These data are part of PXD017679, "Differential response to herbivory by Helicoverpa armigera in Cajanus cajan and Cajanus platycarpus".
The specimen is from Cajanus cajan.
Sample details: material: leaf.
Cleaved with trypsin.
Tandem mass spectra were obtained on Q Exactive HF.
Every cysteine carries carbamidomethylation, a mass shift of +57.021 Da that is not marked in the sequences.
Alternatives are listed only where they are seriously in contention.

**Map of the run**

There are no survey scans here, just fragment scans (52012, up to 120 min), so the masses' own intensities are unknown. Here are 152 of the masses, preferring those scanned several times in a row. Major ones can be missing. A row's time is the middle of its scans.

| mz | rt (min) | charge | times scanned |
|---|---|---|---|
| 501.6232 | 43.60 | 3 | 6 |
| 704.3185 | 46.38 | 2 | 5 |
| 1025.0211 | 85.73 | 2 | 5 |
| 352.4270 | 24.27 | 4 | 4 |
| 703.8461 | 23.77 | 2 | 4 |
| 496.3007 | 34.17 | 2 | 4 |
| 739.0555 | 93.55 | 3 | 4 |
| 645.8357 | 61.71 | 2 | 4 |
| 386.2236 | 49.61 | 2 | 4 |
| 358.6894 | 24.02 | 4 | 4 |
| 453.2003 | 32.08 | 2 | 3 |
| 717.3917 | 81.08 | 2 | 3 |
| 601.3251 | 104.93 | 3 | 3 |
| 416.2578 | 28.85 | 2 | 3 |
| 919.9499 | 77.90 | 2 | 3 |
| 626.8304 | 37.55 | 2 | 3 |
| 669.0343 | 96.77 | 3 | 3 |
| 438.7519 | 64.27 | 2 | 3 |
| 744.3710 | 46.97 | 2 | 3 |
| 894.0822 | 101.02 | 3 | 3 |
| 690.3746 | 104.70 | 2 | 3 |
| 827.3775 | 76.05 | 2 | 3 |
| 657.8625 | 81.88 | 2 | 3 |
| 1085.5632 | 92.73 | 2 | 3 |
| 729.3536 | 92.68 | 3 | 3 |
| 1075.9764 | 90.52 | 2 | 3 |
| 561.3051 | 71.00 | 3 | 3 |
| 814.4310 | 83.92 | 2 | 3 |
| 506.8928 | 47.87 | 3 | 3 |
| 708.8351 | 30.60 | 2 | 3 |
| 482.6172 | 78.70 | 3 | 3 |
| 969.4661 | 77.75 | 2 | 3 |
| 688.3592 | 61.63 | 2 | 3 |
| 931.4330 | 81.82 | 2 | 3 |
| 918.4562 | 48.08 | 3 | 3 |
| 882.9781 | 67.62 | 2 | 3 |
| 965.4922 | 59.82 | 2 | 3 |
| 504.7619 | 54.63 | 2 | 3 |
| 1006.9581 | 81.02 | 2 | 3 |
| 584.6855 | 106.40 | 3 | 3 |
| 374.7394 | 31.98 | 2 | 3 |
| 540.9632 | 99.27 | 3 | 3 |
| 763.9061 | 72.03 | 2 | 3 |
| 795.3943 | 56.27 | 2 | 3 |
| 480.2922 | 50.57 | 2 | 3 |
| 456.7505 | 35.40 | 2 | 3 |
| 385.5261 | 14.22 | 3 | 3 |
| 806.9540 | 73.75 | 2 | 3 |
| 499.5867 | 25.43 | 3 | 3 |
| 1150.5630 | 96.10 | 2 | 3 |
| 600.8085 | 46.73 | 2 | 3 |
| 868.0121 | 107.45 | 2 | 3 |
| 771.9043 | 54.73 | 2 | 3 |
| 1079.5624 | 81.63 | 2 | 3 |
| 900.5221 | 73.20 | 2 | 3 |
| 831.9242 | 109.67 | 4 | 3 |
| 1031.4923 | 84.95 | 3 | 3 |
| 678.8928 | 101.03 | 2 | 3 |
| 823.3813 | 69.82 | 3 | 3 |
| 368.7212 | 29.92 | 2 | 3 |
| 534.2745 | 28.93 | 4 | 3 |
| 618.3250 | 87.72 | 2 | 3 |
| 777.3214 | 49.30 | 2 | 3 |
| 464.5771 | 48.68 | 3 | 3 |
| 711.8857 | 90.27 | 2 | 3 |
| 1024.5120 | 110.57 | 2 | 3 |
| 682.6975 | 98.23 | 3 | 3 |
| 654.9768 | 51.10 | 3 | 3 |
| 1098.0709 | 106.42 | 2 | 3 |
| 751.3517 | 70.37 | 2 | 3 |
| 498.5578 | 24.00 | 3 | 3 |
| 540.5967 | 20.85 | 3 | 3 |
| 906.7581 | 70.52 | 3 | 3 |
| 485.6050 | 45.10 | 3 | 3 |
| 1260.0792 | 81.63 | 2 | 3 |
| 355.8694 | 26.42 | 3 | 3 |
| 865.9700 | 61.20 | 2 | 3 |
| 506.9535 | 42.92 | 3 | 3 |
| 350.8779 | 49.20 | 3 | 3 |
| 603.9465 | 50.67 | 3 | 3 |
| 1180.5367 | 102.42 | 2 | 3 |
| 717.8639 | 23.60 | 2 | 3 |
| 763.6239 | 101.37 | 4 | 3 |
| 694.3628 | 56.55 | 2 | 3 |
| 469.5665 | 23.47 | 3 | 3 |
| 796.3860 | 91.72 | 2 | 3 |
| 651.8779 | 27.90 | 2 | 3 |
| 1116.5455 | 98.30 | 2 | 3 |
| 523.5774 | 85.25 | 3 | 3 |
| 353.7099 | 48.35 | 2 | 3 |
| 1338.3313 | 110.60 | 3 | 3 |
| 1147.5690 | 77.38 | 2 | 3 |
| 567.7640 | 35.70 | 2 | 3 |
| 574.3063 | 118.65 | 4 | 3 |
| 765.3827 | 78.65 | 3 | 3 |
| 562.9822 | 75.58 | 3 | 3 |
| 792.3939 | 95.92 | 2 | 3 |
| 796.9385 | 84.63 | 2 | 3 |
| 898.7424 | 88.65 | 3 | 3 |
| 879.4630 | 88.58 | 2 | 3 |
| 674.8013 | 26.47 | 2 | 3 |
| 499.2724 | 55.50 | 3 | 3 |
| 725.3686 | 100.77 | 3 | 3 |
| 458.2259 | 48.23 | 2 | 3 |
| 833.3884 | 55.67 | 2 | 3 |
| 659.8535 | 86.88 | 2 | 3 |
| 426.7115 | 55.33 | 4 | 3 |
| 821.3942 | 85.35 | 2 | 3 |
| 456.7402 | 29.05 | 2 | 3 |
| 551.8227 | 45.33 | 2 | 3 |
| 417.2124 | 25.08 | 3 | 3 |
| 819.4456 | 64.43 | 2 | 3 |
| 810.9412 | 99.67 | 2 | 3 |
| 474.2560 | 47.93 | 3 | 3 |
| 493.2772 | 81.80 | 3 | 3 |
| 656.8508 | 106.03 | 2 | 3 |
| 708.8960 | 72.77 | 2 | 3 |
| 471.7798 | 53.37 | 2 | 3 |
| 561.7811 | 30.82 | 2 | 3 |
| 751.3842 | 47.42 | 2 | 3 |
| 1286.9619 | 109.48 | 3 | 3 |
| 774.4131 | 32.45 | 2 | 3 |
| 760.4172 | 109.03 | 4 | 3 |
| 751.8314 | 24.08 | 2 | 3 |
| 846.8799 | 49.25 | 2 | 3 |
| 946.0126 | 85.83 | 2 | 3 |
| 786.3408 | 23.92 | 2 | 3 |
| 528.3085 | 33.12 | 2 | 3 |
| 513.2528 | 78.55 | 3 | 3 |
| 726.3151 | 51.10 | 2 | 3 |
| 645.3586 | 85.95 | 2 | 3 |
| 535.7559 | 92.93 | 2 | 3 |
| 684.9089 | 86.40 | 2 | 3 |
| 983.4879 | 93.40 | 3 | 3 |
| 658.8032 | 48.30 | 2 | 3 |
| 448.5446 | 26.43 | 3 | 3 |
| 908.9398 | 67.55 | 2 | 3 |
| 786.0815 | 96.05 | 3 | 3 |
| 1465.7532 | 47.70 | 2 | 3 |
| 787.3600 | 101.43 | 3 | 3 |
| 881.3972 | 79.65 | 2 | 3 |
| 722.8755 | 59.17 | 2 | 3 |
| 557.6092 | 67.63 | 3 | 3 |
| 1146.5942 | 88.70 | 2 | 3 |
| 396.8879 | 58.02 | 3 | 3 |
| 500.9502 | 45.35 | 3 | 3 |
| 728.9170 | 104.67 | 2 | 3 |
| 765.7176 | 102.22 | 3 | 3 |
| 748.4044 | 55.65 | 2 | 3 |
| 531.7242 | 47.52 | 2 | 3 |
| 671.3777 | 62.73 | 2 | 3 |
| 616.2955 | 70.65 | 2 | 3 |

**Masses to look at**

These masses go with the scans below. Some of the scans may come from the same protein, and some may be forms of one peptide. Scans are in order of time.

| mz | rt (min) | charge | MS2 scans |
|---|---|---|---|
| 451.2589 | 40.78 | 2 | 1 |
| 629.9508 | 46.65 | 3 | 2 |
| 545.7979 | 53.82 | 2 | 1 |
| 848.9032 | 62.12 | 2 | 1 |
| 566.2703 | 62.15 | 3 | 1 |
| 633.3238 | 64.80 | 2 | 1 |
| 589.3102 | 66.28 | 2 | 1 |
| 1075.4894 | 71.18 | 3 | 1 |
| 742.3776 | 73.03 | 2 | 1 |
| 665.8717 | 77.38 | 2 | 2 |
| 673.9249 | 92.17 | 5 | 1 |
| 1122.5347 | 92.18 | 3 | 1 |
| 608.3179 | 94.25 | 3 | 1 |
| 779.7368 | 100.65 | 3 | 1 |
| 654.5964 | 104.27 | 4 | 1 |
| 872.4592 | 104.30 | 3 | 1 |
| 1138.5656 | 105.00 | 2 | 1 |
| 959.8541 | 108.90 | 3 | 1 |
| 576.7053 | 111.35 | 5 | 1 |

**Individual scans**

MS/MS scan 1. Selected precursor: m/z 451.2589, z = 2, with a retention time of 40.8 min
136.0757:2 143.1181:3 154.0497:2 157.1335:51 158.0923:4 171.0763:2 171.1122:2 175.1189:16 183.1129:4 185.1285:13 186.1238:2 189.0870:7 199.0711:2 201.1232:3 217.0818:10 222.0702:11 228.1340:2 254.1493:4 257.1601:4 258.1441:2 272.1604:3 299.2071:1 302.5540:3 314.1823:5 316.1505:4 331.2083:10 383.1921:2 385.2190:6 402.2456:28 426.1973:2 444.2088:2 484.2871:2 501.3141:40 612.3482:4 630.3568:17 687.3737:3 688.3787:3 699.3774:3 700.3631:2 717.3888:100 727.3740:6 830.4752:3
Labelled peaks: 143.1181 = int. VA-28 | 157.1335 = a2 | 158.0923 = y1-17 | 171.1122 = int. VA | 175.1189 = y1 | 183.1129 = int. LS-18 | 185.1285 = b2 | 189.0870 = int. SE-28 | 199.0711 = int. SE-18 | 201.1232 = int. LS | 217.0818 = int. SE | 228.1340 = int. VAG | 254.1493 = b3-18 | 257.1601 = y2-17 | 272.1604 = b3 | 314.1823 = y3-17 | 316.1505 = int. SEV | 331.2083 = y3 | 383.1921 = b4-18 | 385.2190 = y4-17 | 402.2456 = y4 | 484.2871 = y5-17 | 501.3141 = y5 | 612.3482 = y6-18 | 630.3568 = y6 | 699.3774 = y7-18 | 700.3631 = y7-17 | 717.3888 = y7 | 830.4752 = y8
Matches:
* ALSEVAGVR - confident, 99%
From: NADH dehydrogenase [ubiquinone] iron-sulfur protein 1, mitochondrial (KK1_020182, A0A151U9N8)

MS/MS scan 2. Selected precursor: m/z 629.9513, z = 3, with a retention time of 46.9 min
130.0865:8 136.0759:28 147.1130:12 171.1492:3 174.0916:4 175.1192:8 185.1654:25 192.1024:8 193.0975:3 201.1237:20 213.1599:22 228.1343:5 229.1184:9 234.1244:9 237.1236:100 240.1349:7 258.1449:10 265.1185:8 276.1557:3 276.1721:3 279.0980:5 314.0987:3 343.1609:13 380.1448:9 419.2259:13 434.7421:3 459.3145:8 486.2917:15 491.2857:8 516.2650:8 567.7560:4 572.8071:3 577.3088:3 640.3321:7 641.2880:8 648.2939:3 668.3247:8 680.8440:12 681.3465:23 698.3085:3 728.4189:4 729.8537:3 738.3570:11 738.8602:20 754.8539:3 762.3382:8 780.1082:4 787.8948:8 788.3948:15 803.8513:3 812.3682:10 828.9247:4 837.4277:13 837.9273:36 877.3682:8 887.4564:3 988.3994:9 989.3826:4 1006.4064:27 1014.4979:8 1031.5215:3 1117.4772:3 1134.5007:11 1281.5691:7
Labelled peaks: no assignments
Matches: no peptide assigned

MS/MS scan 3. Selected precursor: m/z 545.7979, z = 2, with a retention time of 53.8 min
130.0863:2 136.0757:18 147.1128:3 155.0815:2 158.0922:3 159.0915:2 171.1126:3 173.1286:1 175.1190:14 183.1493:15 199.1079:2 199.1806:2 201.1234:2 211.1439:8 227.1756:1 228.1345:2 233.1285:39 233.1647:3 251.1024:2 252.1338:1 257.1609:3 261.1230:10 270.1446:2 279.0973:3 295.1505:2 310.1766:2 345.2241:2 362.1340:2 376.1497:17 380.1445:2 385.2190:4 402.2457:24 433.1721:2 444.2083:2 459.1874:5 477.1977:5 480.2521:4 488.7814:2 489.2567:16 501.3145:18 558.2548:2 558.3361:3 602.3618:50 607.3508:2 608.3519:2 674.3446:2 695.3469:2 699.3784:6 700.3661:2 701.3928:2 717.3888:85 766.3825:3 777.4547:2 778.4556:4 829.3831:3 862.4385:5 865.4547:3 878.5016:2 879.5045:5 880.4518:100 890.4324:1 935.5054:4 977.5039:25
Labelled peaks: 136.0757 = Y immonium | 158.0922 = y1-17 | 171.1126 = int. AV | 173.1286 = int. TV-28 | 175.1190 = y1 | 183.1493 = a2 | 201.1234 = int. TV | 211.1439 = b2 | 228.1345 = int. VGA | 233.1285 = int. PY-28 | 251.1024 = int. YD-28 | 257.1609 = y2-17 | 261.1230 = int. PY | 279.0973 = int. YD | 345.2241 = y3 | 362.1340 = int. YDT-18 | 376.1497 = int. PYD | 380.1445 = int. YDT | 385.2190 = y4-17 | 402.2457 = y4 | 477.1977 = int. PYDT | 480.2521 = y9-18^2 | 489.2567 = y9^2 | 501.3145 = y5 | 602.3618 = y6 | 699.3784 = y7-18 | 700.3661 = y7-17 | 717.3888 = y7 | 862.4385 = y8-18 | 880.4518 = y8 | 977.5039 = y9
Matches:
* LPYDTVGAVR - confident, 99%
From: NADH dehydrogenase [ubiquinone] iron-sulfur protein 1, mitochondrial (KK1_020182, A0A151U9N8)

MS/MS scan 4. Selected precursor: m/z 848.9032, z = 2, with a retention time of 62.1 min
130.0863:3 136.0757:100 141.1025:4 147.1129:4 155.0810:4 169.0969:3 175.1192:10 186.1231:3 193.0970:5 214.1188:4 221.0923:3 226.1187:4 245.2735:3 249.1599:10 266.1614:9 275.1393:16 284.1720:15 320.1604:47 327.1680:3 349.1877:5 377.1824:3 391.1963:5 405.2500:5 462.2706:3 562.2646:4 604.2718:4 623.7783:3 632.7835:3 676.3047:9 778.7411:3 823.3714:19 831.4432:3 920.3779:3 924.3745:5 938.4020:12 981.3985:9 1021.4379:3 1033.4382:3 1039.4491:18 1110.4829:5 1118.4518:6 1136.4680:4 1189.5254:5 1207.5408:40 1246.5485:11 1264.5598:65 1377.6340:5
Labelled peaks: 130.0863 = y1-17 | 136.0757 = Y immonium | 141.1025 = int. PA-28 | 147.1129 = y1 | 155.0810 = int. GP | 169.0969 = int. PA | 193.0970 = int. GY-28 | 221.0923 = int. GY | 226.1187 = int. GPA | 266.1614 = y2-18 | 284.1720 = y2 | 320.1604 = b3 | 327.1680 = int. GPAT | 391.1963 = int. GYIG | 562.2646 = y4 | 604.2718 = y10^2 | 623.7783 = y11-18^2 | 632.7835 = y11^2 | 676.3047 = y5 | 823.3714 = y6 | 938.4020 = y7 | 1021.4379 = y8-18 | 1039.4491 = y8 | 1110.4829 = y9 | 1189.5254 = y10-18 | 1207.5408 = y10 | 1246.5485 = y11-18 | 1264.5598 = y11 | 1377.6340 = y12
Matches:
* VGYIGPATDFNYDHK - confident, 99%
From: NADH dehydrogenase [ubiquinone] iron-sulfur protein 1, mitochondrial (KK1_020182, A0A151U9N8)

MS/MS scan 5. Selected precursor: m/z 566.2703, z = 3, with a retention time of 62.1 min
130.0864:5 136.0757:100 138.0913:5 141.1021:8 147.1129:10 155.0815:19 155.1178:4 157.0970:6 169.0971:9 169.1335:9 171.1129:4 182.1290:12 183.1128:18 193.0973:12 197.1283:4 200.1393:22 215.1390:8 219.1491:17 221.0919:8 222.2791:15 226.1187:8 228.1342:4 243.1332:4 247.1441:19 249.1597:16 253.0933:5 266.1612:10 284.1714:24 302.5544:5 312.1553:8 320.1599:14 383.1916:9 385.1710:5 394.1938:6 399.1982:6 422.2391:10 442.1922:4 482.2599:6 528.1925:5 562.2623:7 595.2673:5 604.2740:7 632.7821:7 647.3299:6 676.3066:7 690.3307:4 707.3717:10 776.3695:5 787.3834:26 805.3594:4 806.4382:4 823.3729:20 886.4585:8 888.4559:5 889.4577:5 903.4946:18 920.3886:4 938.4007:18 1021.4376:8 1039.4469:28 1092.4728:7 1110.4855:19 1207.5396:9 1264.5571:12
The same neutral mass as scan 4, in a different charge state and at about the same time. Shared peaks include scan 4's y6, y7, y8, y9, y10, y10^2, y11 and y11^2.
Labelled peaks: 130.0864 = y1-17 | 136.0757 = Y immonium | 141.1021 = int. PA-28 | 147.1129 = y1 | 155.0815 = int. GP | 157.0970 = b2 | 169.0971 = int. PA | 171.1129 = int. IG | 193.0973 = int. GY-28 | 221.0919 = int. GY | 226.1187 = int. GPA | 253.0933 = int. DH | 266.1612 = y2-18 | 284.1714 = y2 | 320.1599 = b3 | 385.1710 = int. PATD | 399.1982 = y3 | 562.2623 = y4 | 595.2673 = y10-18^2 | 604.2740 = y10^2 | 632.7821 = y11^2 | 676.3066 = y5 | 805.3594 = y6-18 | 823.3729 = y6 | 920.3886 = y7-18 | 938.4007 = y7 | 1021.4376 = y8-18 | 1039.4469 = y8 | 1092.4728 = y9-18 | 1110.4855 = y9 | 1207.5396 = y10 | 1264.5571 = y11
Matches:
* VGYIGPATDFNYDHK - confident, 99%
From: NADH dehydrogenase [ubiquinone] iron-sulfur protein 1, mitochondrial (KK1_020182, A0A151U9N8)

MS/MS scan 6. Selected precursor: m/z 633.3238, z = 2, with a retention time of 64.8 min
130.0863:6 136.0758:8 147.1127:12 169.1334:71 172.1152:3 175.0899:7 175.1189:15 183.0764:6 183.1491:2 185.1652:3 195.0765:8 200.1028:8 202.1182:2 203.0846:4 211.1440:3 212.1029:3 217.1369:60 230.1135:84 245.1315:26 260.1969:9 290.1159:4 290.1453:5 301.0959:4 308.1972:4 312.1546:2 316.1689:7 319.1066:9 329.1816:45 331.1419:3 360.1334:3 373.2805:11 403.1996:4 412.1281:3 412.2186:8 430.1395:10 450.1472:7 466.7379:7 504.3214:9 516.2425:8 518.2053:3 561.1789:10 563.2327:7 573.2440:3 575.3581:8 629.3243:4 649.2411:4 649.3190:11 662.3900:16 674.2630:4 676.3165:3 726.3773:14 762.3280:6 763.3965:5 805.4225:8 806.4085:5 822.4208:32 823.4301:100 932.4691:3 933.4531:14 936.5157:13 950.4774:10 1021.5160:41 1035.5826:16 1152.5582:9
Labelled peaks: 130.0863 = y1-17 | 147.1127 = y1 | 217.1369 = a2 | 245.1315 = b2 | 260.1969 = y2 | 290.1159 = int. SAM | 301.0959 = int. CSA-18 | 316.1689 = b3 | 319.1066 = int. CSA | 331.1419 = int. MAQ | 360.1334 = int. AQC | 373.2805 = y3 | 403.1996 = y7-17^2 | 450.1472 = int. CSAM | 466.7379 = y8-18^2 | 504.3214 = y4 | 575.3581 = y5 | 662.3900 = y6 | 674.2630 = b6-17 | 762.3280 = b7 | 822.4208 = y7 | 932.4691 = y8-18 | 933.4531 = y8-17 | 950.4774 = y8 | 1021.5160 = y9 | 1152.5582 = y10
Matches:
* IMAQCSAMLLK - confident, 99%
From: NADH dehydrogenase [ubiquinone] iron-sulfur protein 1, mitochondrial (KK1_020182, A0A151U9N8)
Probable second peptide in the scan: TQVIPPLPEDR/2 at m/z 632.85, with 175.1189 = y1 | 230.1135 = b2 | 290.1453 = y2 | 329.1816 = b3 | 516.2425 = y4 | 629.3243 = y5 | 726.3773 = y6 | 823.4301 = y7 | 936.5157 = y8 | 1035.5826 = y9

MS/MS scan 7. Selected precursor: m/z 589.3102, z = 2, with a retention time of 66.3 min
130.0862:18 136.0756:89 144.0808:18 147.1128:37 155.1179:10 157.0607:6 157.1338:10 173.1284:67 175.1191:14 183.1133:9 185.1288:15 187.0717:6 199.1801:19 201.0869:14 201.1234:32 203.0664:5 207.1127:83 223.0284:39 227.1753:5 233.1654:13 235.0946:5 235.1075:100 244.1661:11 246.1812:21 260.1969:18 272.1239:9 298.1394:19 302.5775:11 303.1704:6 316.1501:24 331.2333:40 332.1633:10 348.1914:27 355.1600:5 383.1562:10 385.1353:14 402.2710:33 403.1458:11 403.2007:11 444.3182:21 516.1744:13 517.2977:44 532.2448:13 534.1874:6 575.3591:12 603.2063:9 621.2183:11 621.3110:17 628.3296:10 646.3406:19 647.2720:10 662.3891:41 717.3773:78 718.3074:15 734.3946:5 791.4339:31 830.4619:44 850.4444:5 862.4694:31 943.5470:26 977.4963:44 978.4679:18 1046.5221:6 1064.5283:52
Labelled peaks: 130.0862 = y1-17 | 147.1128 = y1 | 173.1284 = a2 | 183.1133 = b2-18 | 201.1234 = b2 | 260.1969 = y2 | 298.1394 = b3-18 | 316.1501 = b3 | 331.2333 = y3 | 332.1633 = int. SMI | 403.1458 = int. SDAE | 403.2007 = int. SMIA | 444.3182 = y4 | 575.3591 = y5 | 662.3891 = y6 | 791.4339 = y7 | 862.4694 = y8 | 977.4963 = y9 | 1046.5221 = y10-18 | 1064.5283 = y10
Matches:
* LSDAESMIALK - confident, 99%
From: NADH dehydrogenase [ubiquinone] iron-sulfur protein 1, mitochondrial (KK1_020182, A0A151U9N8)

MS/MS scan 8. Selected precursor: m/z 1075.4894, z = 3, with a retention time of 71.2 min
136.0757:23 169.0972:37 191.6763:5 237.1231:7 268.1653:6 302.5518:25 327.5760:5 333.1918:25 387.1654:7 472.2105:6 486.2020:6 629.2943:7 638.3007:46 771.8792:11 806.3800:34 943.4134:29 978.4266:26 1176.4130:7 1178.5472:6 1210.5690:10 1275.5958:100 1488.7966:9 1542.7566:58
Labelled peaks: 136.0757 = Y immonium | 169.0972 = int. PA | 268.1653 = int. PAV | 333.1918 = y2 | 629.2943 = y11-18^2 | 638.3007 = y11^2 | 771.8792 = y14^2 | 806.3800 = y6 | 978.4266 = y8 | 1178.5472 = y10 | 1275.5958 = y11 | 1542.7566 = y14
Matches:
* EGTYENTEGCAQQTLPAVPTVGDSRDDWK - possible, 60%
From: NADH dehydrogenase [ubiquinone] iron-sulfur protein 1, mitochondrial (KK1_020182, A0A151U9N8), if the peptide is right

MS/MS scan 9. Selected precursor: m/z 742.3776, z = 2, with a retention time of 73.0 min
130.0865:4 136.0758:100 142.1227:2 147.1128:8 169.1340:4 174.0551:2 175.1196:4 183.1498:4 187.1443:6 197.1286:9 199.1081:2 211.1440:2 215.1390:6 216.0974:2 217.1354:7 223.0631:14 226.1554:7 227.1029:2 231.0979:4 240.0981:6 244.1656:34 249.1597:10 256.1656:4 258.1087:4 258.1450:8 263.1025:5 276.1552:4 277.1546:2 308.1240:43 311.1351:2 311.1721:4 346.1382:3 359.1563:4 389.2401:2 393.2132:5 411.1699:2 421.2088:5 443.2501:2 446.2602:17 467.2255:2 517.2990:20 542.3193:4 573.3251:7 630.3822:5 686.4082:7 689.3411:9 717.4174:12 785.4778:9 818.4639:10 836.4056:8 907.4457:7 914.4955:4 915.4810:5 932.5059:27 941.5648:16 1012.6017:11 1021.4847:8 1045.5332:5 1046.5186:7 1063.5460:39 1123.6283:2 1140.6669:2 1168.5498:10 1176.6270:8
Labelled peaks: 130.0865 = y1-17 | 136.0758 = Y immonium | 147.1128 = y1 | 216.0974 = int. NT | 249.1597 = int. YI-28 | 258.1450 = y2-18 | 276.1552 = y2 | 277.1546 = int. YI | 308.1240 = b3 | 389.2401 = y3 | 393.2132 = a4 | 421.2088 = b4 | 446.2602 = y4 | 517.2990 = y5 | 630.3822 = y6 | 717.4174 = y7 | 818.4639 = y8 | 914.4955 = y9-18 | 915.4810 = y9-17 | 932.5059 = y9 | 1045.5332 = y10-18 | 1046.5186 = y10-17 | 1063.5460 = y10 | 1176.6270 = y11
Matches:
* SGYIMNTSIAGLEK - confident, 99%
From: NADH dehydrogenase [ubiquinone] iron-sulfur protein 1, mitochondrial (KK1_020182, A0A151U9N8)

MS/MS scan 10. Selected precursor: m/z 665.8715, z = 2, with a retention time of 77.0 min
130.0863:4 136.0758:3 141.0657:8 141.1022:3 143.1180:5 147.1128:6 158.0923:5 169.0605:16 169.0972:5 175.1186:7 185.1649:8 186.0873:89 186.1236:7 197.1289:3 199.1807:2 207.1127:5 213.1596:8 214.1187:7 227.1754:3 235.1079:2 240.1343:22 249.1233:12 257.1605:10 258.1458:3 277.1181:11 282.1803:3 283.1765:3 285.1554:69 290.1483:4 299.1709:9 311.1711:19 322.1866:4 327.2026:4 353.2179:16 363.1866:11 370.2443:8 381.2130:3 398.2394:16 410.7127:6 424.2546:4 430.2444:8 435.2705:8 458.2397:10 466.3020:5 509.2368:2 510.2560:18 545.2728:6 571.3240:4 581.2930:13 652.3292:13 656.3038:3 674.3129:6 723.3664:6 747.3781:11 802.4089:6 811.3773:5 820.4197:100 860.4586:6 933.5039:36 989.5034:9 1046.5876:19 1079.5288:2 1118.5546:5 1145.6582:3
Labelled peaks: 130.0863 = y1-17 | 141.1022 = int. PA-28 | 147.1128 = y1 | 158.0923 = a2 | 169.0605 = b2-17 | 169.0972 = int. PA | 185.1649 = int. VI-28 | 186.0873 = b2 | 186.1236 = int. NV-28 | 199.1807 = int. IL-28 | 207.1127 = int. FS-28 | 213.1596 = int. VI | 214.1187 = int. NV | 227.1754 = int. IL | 235.1079 = int. FS | 240.1343 = int. PAA | 257.1605 = a3 | 258.1458 = y2-18 | 282.1803 = int. LPA | 285.1554 = b3 | 290.1483 = int. AAF | 311.1711 = int. PAAA | 327.2026 = int. NVI | 353.2179 = int. LPAA | 363.1866 = y3 | 370.2443 = a4 | 381.2130 = b4-17 | 398.2394 = b4 | 410.7127 = y8^2 | 458.2397 = int. PAAAF | 510.2560 = y4 | 545.2728 = int. PAAAFS | 581.2930 = y5 | 652.3292 = y6 | 723.3664 = y7 | 802.4089 = y8-18 | 820.4197 = y8 | 933.5039 = y9 | 1046.5876 = y10 | 1145.6582 = y11
Matches:
* ANVILPAAAFSEK - confident, 99%
From: NADH dehydrogenase [ubiquinone] iron-sulfur protein 1, mitochondrial (KK1_020182, A0A151U9N8)

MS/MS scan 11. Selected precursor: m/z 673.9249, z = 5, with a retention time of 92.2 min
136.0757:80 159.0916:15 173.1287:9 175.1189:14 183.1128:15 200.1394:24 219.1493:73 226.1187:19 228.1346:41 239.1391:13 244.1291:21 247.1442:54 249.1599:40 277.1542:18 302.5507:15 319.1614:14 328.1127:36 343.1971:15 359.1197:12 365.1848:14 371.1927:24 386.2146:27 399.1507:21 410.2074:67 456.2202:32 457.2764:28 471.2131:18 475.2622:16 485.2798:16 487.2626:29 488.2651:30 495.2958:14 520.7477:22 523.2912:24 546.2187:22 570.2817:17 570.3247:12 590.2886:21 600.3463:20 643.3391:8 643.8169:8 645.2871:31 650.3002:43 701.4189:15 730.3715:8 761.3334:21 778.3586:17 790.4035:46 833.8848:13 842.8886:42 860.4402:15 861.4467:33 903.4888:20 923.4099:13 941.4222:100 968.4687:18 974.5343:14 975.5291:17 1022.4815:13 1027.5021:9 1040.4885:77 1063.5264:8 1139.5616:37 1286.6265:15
Labelled peaks: 136.0757 = Y immonium | 200.1394 = int. NL-28 | 219.1493 = a2 | 228.1346 = int. NL | 244.1291 = y2-18 | 247.1442 = b2 | 249.1599 = int. YL-28 | 277.1542 = int. YL | 319.1614 = y3 | 328.1127 = int. PDD | 343.1971 = int. DKV | 359.1197 = int. GADD | 399.1507 = int. PDDA | 410.2074 = b3 | 456.2202 = y4 | 471.2131 = y8^2 | 495.2958 = a4 | 520.7477 = y9^2 | 523.2912 = b4 | 546.2187 = int. PDDAF | 570.2817 = y10^2 | 643.8169 = y11^2 | 645.2871 = int. PDDAFV | 650.3002 = y6 | 761.3334 = y7-17 | 778.3586 = y7 | 833.8848 = y15-18^2 | 842.8886 = y15^2 | 923.4099 = y8-18 | 941.4222 = y8 | 1022.4815 = y9-18 | 1040.4885 = y9 | 1139.5616 = y10 | 1286.6265 = y11
Matches:
* FVYLMGADDVNLDKVPDDAFVVYQGHHGDK via the M+1 peak - probable, 90%
From: NADH dehydrogenase [ubiquinone] iron-sulfur protein 1, mitochondrial (KK1_020182, A0A151U9N8)

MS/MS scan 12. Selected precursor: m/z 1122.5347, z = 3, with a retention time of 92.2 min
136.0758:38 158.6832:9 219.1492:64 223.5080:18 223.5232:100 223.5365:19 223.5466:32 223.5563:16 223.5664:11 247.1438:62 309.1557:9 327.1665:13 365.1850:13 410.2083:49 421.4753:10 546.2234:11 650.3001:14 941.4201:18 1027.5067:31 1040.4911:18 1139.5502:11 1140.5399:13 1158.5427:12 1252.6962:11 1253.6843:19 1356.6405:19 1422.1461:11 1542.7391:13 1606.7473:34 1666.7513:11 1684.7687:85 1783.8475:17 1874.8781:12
Labelled peaks: 136.0758 = Y immonium | 219.1492 = a2 | 247.1438 = b2 | 410.2083 = b3 | 650.3001 = y6 | 941.4201 = y8 | 1040.4911 = y9 | 1139.5502 = y10 | 1356.6405 = y25^2 | 1422.1461 = y26^2 | 1666.7513 = y15-18 | 1684.7687 = y15 | 1783.8475 = y16
Matches:
* FVYLMGADDVN(deam)LDKVPDDAFVVYQGHHGDK - likely, 80%
* FVYLMGADDVNLDKVPDDAFVVYQGHHGDK via the M+1 peak - unlikely, 10%
From: NADH dehydrogenase [ubiquinone] iron-sulfur protein 1, mitochondrial (KK1_020182, A0A151U9N8)

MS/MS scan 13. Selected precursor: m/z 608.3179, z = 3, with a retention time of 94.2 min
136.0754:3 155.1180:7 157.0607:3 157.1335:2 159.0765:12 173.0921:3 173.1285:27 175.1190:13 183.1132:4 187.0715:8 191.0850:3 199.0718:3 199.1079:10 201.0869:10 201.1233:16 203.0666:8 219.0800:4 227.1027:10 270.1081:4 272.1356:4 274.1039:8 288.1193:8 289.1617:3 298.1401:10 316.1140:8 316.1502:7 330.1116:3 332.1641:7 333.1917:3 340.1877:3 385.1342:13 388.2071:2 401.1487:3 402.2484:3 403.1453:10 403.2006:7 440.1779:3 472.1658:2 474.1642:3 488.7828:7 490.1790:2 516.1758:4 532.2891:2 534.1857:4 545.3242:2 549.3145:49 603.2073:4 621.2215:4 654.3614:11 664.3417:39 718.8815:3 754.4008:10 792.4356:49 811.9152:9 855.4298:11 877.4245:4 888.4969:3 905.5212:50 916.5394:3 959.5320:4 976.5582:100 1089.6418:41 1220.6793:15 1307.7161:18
Relative to scan 7, this peptide measures about 645.33 Da heavier. Recurring here: that scan's b2 and b3. Moved by the same mass: that scan's y1 to 792.4356 (y6 here), y2 to 905.5212 (y7 here), y3 to 976.5582 (y8 here), y4 to 1089.6418 (y9 here), y5 to 1220.6793 (y10 here).
Labelled peaks: 159.0765 = int. DA-28 | 173.0921 = int. AE-28 | 173.1285 = a2 | 175.1190 = y1 | 183.1132 = b2-18 | 187.0715 = int. DA | 191.0850 = int. SM-28 | 201.0869 = int. AE | 201.1233 = b2 | 203.0666 = int. SD | 219.0800 = int. SM | 270.1081 = int. AES-18 | 272.1356 = y2-17 | 274.1039 = int. SDA | 288.1193 = int. AES | 289.1617 = y2 | 298.1401 = b3-18 | 316.1140 = int. DAE | 316.1502 = b3 | 332.1641 = int. SMI | 388.2071 = y6-17^2 | 402.2484 = y3 | 403.1453 = int. SDAE | 403.2006 = int. SMIA | 488.7828 = y8^2 | 532.2891 = y4-17 | 545.3242 = y9^2 | 549.3145 = y4 | 654.3614 = y11^2 | 664.3417 = y5 | 718.8815 = y12^2 | 754.4008 = y13^2 | 792.4356 = y6 | 811.9152 = y14^2 | 855.4298 = y15^2 | 888.4969 = y7-17 | 905.5212 = y7 | 959.5320 = y8-17 | 976.5582 = y8 | 1089.6418 = y9 | 1220.6793 = y10 | 1307.7161 = y11
Matches:
* LSDAESMIALKDFLNR - confident, 99%
From: NADH dehydrogenase [ubiquinone] iron-sulfur protein 1, mitochondrial (KK1_020182, A0A151U9N8)

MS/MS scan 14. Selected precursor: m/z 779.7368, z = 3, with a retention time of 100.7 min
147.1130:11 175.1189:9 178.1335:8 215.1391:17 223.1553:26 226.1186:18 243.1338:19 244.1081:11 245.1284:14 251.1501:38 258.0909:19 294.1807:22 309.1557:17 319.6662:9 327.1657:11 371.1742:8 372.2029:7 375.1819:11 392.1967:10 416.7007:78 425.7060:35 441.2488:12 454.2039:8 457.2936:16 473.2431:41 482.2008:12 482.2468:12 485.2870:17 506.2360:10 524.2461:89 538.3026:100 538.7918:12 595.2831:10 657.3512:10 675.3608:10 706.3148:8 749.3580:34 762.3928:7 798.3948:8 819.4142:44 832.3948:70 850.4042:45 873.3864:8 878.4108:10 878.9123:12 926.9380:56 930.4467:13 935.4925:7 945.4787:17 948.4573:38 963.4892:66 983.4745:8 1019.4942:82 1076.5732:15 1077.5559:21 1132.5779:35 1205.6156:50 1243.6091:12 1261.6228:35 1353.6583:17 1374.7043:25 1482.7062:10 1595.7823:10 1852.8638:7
Labelled peaks: 147.1130 = y1 | 215.1391 = int. TL | 223.1553 = a2 | 226.1186 = int. PQ | 243.1338 = int. LE | 245.1284 = int. PF | 251.1501 = b2 | 294.1807 = y2 | 309.1557 = int. PQT-18 | 327.1657 = int. PQT | 375.1819 = b7^2 | 392.1967 = int. PFF | 416.7007 = b8-18^2 | 425.7060 = b8^2 | 441.2488 = y3 | 473.2431 = b9-18^2 | 482.2468 = b9^2 | 506.2360 = b5-18 | 524.2461 = b5 | 538.3026 = y4 | 538.7918 = b10^2 | 675.3608 = y5 | 749.3580 = b7 | 762.3928 = y6 | 819.4142 = y7 | 832.3948 = b8-18 | 850.4042 = b8 | 930.4467 = y8-18 | 935.4925 = a9 | 945.4787 = b9-18 | 948.4573 = y8 | 963.4892 = b9 | 1019.4942 = y9 | 1076.5732 = b10 | 1132.5779 = y10 | 1205.6156 = b11 | 1243.6091 = y11-18 | 1261.6228 = y11 | 1374.7043 = y12
Matches:
* HLGTDPQTLLEIAEGSHPFFK - confident, 99%
From: NADH dehydrogenase [ubiquinone] iron-sulfur protein 1, mitochondrial (KK1_020182, A0A151U9N8)

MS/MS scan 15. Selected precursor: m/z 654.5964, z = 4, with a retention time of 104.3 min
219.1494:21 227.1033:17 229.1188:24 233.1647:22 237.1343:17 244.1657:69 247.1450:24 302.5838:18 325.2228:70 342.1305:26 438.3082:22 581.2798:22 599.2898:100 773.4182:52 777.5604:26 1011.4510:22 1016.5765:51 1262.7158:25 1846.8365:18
Labelled peaks: 219.1494 = int. VF-28 | 227.1033 = int. PE | 229.1188 = int. EV | 237.1343 = b2 | 244.1657 = y2 | 247.1450 = int. VF | 325.2228 = int. PVK | 342.1305 = int. PED | 438.3082 = int. PVKI | 581.2798 = b5-18 | 599.2898 = b5 | 1011.4510 = b9 | 1016.5765 = y9 | 1262.7158 = y11
Matches:
* VHFTNPEDAIEVFVDGYPVKIPK via the M+1 peak - probable, 90%
From: NADH dehydrogenase [ubiquinone] iron-sulfur protein 1, mitochondrial (KK1_020182, A0A151U9N8)

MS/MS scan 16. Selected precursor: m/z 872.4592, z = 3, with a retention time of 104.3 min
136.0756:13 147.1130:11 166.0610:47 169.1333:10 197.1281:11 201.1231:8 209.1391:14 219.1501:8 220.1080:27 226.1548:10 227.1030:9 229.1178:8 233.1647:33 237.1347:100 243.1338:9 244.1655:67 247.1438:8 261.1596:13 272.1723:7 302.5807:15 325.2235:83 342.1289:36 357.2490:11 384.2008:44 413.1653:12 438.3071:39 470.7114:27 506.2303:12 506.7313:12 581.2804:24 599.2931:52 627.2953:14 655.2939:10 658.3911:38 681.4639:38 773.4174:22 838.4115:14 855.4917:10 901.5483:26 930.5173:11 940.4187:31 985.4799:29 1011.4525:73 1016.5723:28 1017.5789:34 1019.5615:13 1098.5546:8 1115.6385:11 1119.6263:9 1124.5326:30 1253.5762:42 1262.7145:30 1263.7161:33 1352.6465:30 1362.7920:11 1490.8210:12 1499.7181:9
Labelled peaks: 136.0756 = Y immonium | 147.1130 = y1 | 169.1333 = int. PV-28 | 197.1281 = int. PV | 201.1231 = int. EV-28 | 209.1391 = a2 | 219.1501 = int. VF-28 | 226.1548 = y2-18 | 227.1030 = int. PE | 229.1178 = int. EV | 237.1347 = b2 | 243.1338 = int. IE | 244.1655 = y2 | 247.1438 = int. VF | 325.2235 = int. PVK | 342.1289 = int. PED | 357.2490 = y3 | 384.2008 = b3 | 413.1653 = int. PEDA | 438.3071 = int. PVKI | 470.7114 = b8^2 | 506.2303 = b9^2 | 506.7313 = b9^2 isotope | 581.2804 = b5-18 | 599.2931 = b5 | 627.2953 = b11^2 | 655.2939 = int. PEDAIE | 681.4639 = y6 | 901.5483 = y8 | 940.4187 = b8 | 1011.4525 = b9 | 1016.5723 = y9 | 1017.5789 = y9 isotope | 1115.6385 = y10 | 1124.5326 = b10 | 1253.5762 = b11 | 1262.7145 = y11 | 1263.7161 = y11 isotope | 1352.6465 = b12 | 1490.8210 = y13 | 1499.7181 = b13
Matches:
* VHFTNPEDAIEVFVDGYPVKIPK via the M+1 peak - confident, 99%
From: NADH dehydrogenase [ubiquinone] iron-sulfur protein 1, mitochondrial (KK1_020182, A0A151U9N8)

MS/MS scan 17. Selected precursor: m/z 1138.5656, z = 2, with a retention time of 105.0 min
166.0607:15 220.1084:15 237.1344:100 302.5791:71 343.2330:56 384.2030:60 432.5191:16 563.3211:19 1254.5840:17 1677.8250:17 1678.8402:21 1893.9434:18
Labelled peaks: 237.1344 = b2 | 343.2330 = y3 | 384.2030 = b3 | 563.3211 = y5 | 1677.8250 = y15 | 1678.8402 = y15 isotope
Matches:
* VHFTNPEDAIEVFVDGYPVK - probable, 90%
From: NADH dehydrogenase [ubiquinone] iron-sulfur protein 1, mitochondrial (KK1_020182, A0A151U9N8)

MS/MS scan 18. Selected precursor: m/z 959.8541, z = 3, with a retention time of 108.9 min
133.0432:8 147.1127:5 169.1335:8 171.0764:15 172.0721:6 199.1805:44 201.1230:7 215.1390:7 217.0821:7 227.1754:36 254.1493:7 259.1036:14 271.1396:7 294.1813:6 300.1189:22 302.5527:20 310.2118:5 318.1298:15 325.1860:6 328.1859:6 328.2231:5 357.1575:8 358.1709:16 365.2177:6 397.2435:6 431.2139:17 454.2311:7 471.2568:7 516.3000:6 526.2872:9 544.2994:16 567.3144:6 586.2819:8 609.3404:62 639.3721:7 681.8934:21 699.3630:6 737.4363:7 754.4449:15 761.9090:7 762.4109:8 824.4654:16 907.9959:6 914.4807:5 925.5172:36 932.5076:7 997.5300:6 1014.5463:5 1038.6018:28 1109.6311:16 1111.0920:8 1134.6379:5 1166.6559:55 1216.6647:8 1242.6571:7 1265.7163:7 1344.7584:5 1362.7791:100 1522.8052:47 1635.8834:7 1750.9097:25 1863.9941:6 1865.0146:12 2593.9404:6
Labelled peaks: 133.0432 = C(cam) immonium | 147.1127 = y1 | 172.0721 = int. GN | 199.1805 = a2 | 201.1230 = int. LS | 215.1390 = int. LT | 217.0821 = int. SE | 227.1754 = b2 | 254.1493 = int. PVG | 259.1036 = int. SGN | 271.1396 = int. GNV | 294.1813 = y2 | 300.1189 = int. TSE-18 | 310.2118 = b3-18 | 318.1298 = int. TSE | 325.1860 = int. PVGA | 328.1859 = int. VID | 328.2231 = b3 | 357.1575 = int. CPV | 358.1709 = int. SGNV | 365.2177 = y3 | 397.2435 = b4-18 | 431.2139 = int. LTSE | 516.3000 = a5 | 526.2872 = b5-18 | 544.2994 = b5 | 609.3404 = y5 | 639.3721 = b6-18 | 681.8934 = y13^2 | 737.4363 = y6 | 761.9090 = y14^2 | 762.4109 = y14^2 isotope | 824.4654 = y7 | 925.5172 = y8 | 932.5076 = y17^2 | 997.5300 = b10-17 | 1014.5463 = b10 | 1038.6018 = y9 | 1109.6311 = y10 | 1111.0920 = y21^2 | 1166.6559 = y11 | 1242.6571 = b12 | 1265.7163 = y12 | 1344.7584 = y13-18 | 1362.7791 = y13 | 1522.8052 = y14 | 1635.8834 = y15 | 1750.9097 = y16 | 1863.9941 = y17
Matches:
* LLTSELSGNVIDICPVGALTSKPFAFK - confident, 99%
From: NADH dehydrogenase [ubiquinone] iron-sulfur protein 1, mitochondrial (KK1_020182, A0A151U9N8)

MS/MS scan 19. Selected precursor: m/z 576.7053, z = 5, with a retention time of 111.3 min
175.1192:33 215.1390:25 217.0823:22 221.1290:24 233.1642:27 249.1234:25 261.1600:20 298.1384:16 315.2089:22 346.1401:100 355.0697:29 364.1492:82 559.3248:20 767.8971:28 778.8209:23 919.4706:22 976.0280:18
Labelled peaks: no assignments
Matches: no reliable match

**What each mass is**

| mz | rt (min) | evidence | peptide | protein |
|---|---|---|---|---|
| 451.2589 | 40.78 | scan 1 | ALSEVAGVR | NADH dehydrogenase [ubiquinone] iron-sulfur protein 1, mitochondrial (A0A151U9N8) |
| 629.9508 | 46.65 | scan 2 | unknown | - |
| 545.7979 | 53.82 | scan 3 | LPYDTVGAVR | NADH dehydrogenase [ubiquinone] iron-sulfur protein 1, mitochondrial (A0A151U9N8) |
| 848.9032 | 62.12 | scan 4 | VGYIGPATDFNYDHK | NADH dehydrogenase [ubiquinone] iron-sulfur protein 1, mitochondrial (A0A151U9N8) |
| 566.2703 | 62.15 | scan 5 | VGYIGPATDFNYDHK | NADH dehydrogenase [ubiquinone] iron-sulfur protein 1, mitochondrial (A0A151U9N8) |
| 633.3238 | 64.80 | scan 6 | IMAQCSAMLLK | NADH dehydrogenase [ubiquinone] iron-sulfur protein 1, mitochondrial (A0A151U9N8) |
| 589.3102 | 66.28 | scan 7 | LSDAESMIALK | NADH dehydrogenase [ubiquinone] iron-sulfur protein 1, mitochondrial (A0A151U9N8) |
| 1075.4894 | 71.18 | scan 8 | EGTYENTEGCAQQTLPAVPTVGDSRDDWK (uncertain) | NADH dehydrogenase [ubiquinone] iron-sulfur protein 1, mitochondrial (A0A151U9N8), if the peptide is right |
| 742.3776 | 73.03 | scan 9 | SGYIMNTSIAGLEK | NADH dehydrogenase [ubiquinone] iron-sulfur protein 1, mitochondrial (A0A151U9N8) |
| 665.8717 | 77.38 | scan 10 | ANVILPAAAFSEK | NADH dehydrogenase [ubiquinone] iron-sulfur protein 1, mitochondrial (A0A151U9N8) |
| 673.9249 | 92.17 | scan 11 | FVYLMGADDVNLDKVPDDAFVVYQGHHGDK via the M+1 peak | NADH dehydrogenase [ubiquinone] iron-sulfur protein 1, mitochondrial (A0A151U9N8) |
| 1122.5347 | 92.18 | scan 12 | FVYLMGADDVN(deam)LDKVPDDAFVVYQGHHGDK (uncertain) | NADH dehydrogenase [ubiquinone] iron-sulfur protein 1, mitochondrial (A0A151U9N8) |
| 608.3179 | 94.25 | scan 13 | LSDAESMIALKDFLNR | NADH dehydrogenase [ubiquinone] iron-sulfur protein 1, mitochondrial (A0A151U9N8) |
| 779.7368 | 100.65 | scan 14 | HLGTDPQTLLEIAEGSHPFFK | NADH dehydrogenase [ubiquinone] iron-sulfur protein 1, mitochondrial (A0A151U9N8) |
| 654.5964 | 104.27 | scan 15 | VHFTNPEDAIEVFVDGYPVKIPK via the M+1 peak | NADH dehydrogenase [ubiquinone] iron-sulfur protein 1, mitochondrial (A0A151U9N8) |
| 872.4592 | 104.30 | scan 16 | VHFTNPEDAIEVFVDGYPVKIPK via the M+1 peak | NADH dehydrogenase [ubiquinone] iron-sulfur protein 1, mitochondrial (A0A151U9N8) |
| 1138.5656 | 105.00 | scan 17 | VHFTNPEDAIEVFVDGYPVK | NADH dehydrogenase [ubiquinone] iron-sulfur protein 1, mitochondrial (A0A151U9N8) |
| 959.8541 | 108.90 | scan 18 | LLTSELSGNVIDICPVGALTSKPFAFK | NADH dehydrogenase [ubiquinone] iron-sulfur protein 1, mitochondrial (A0A151U9N8) |
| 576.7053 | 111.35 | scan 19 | unknown | - |

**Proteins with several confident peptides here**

- Scans 1, 3, 4, 5, 6, 7, 9, 10, 11, 12, 13, 14, 15, 16, 17 and 18: 13 peptides of NADH dehydrogenase [ubiquinone] iron-sulfur protein 1, mitochondrial (KK1_020182, A0A151U9N8). These scans cover residues 66-88, 256-282, 388-403, 424-437, 470-505, 581-610, 615-627, 660-678 and 735-745 of its 746 residues. Scan 8 may belong here too.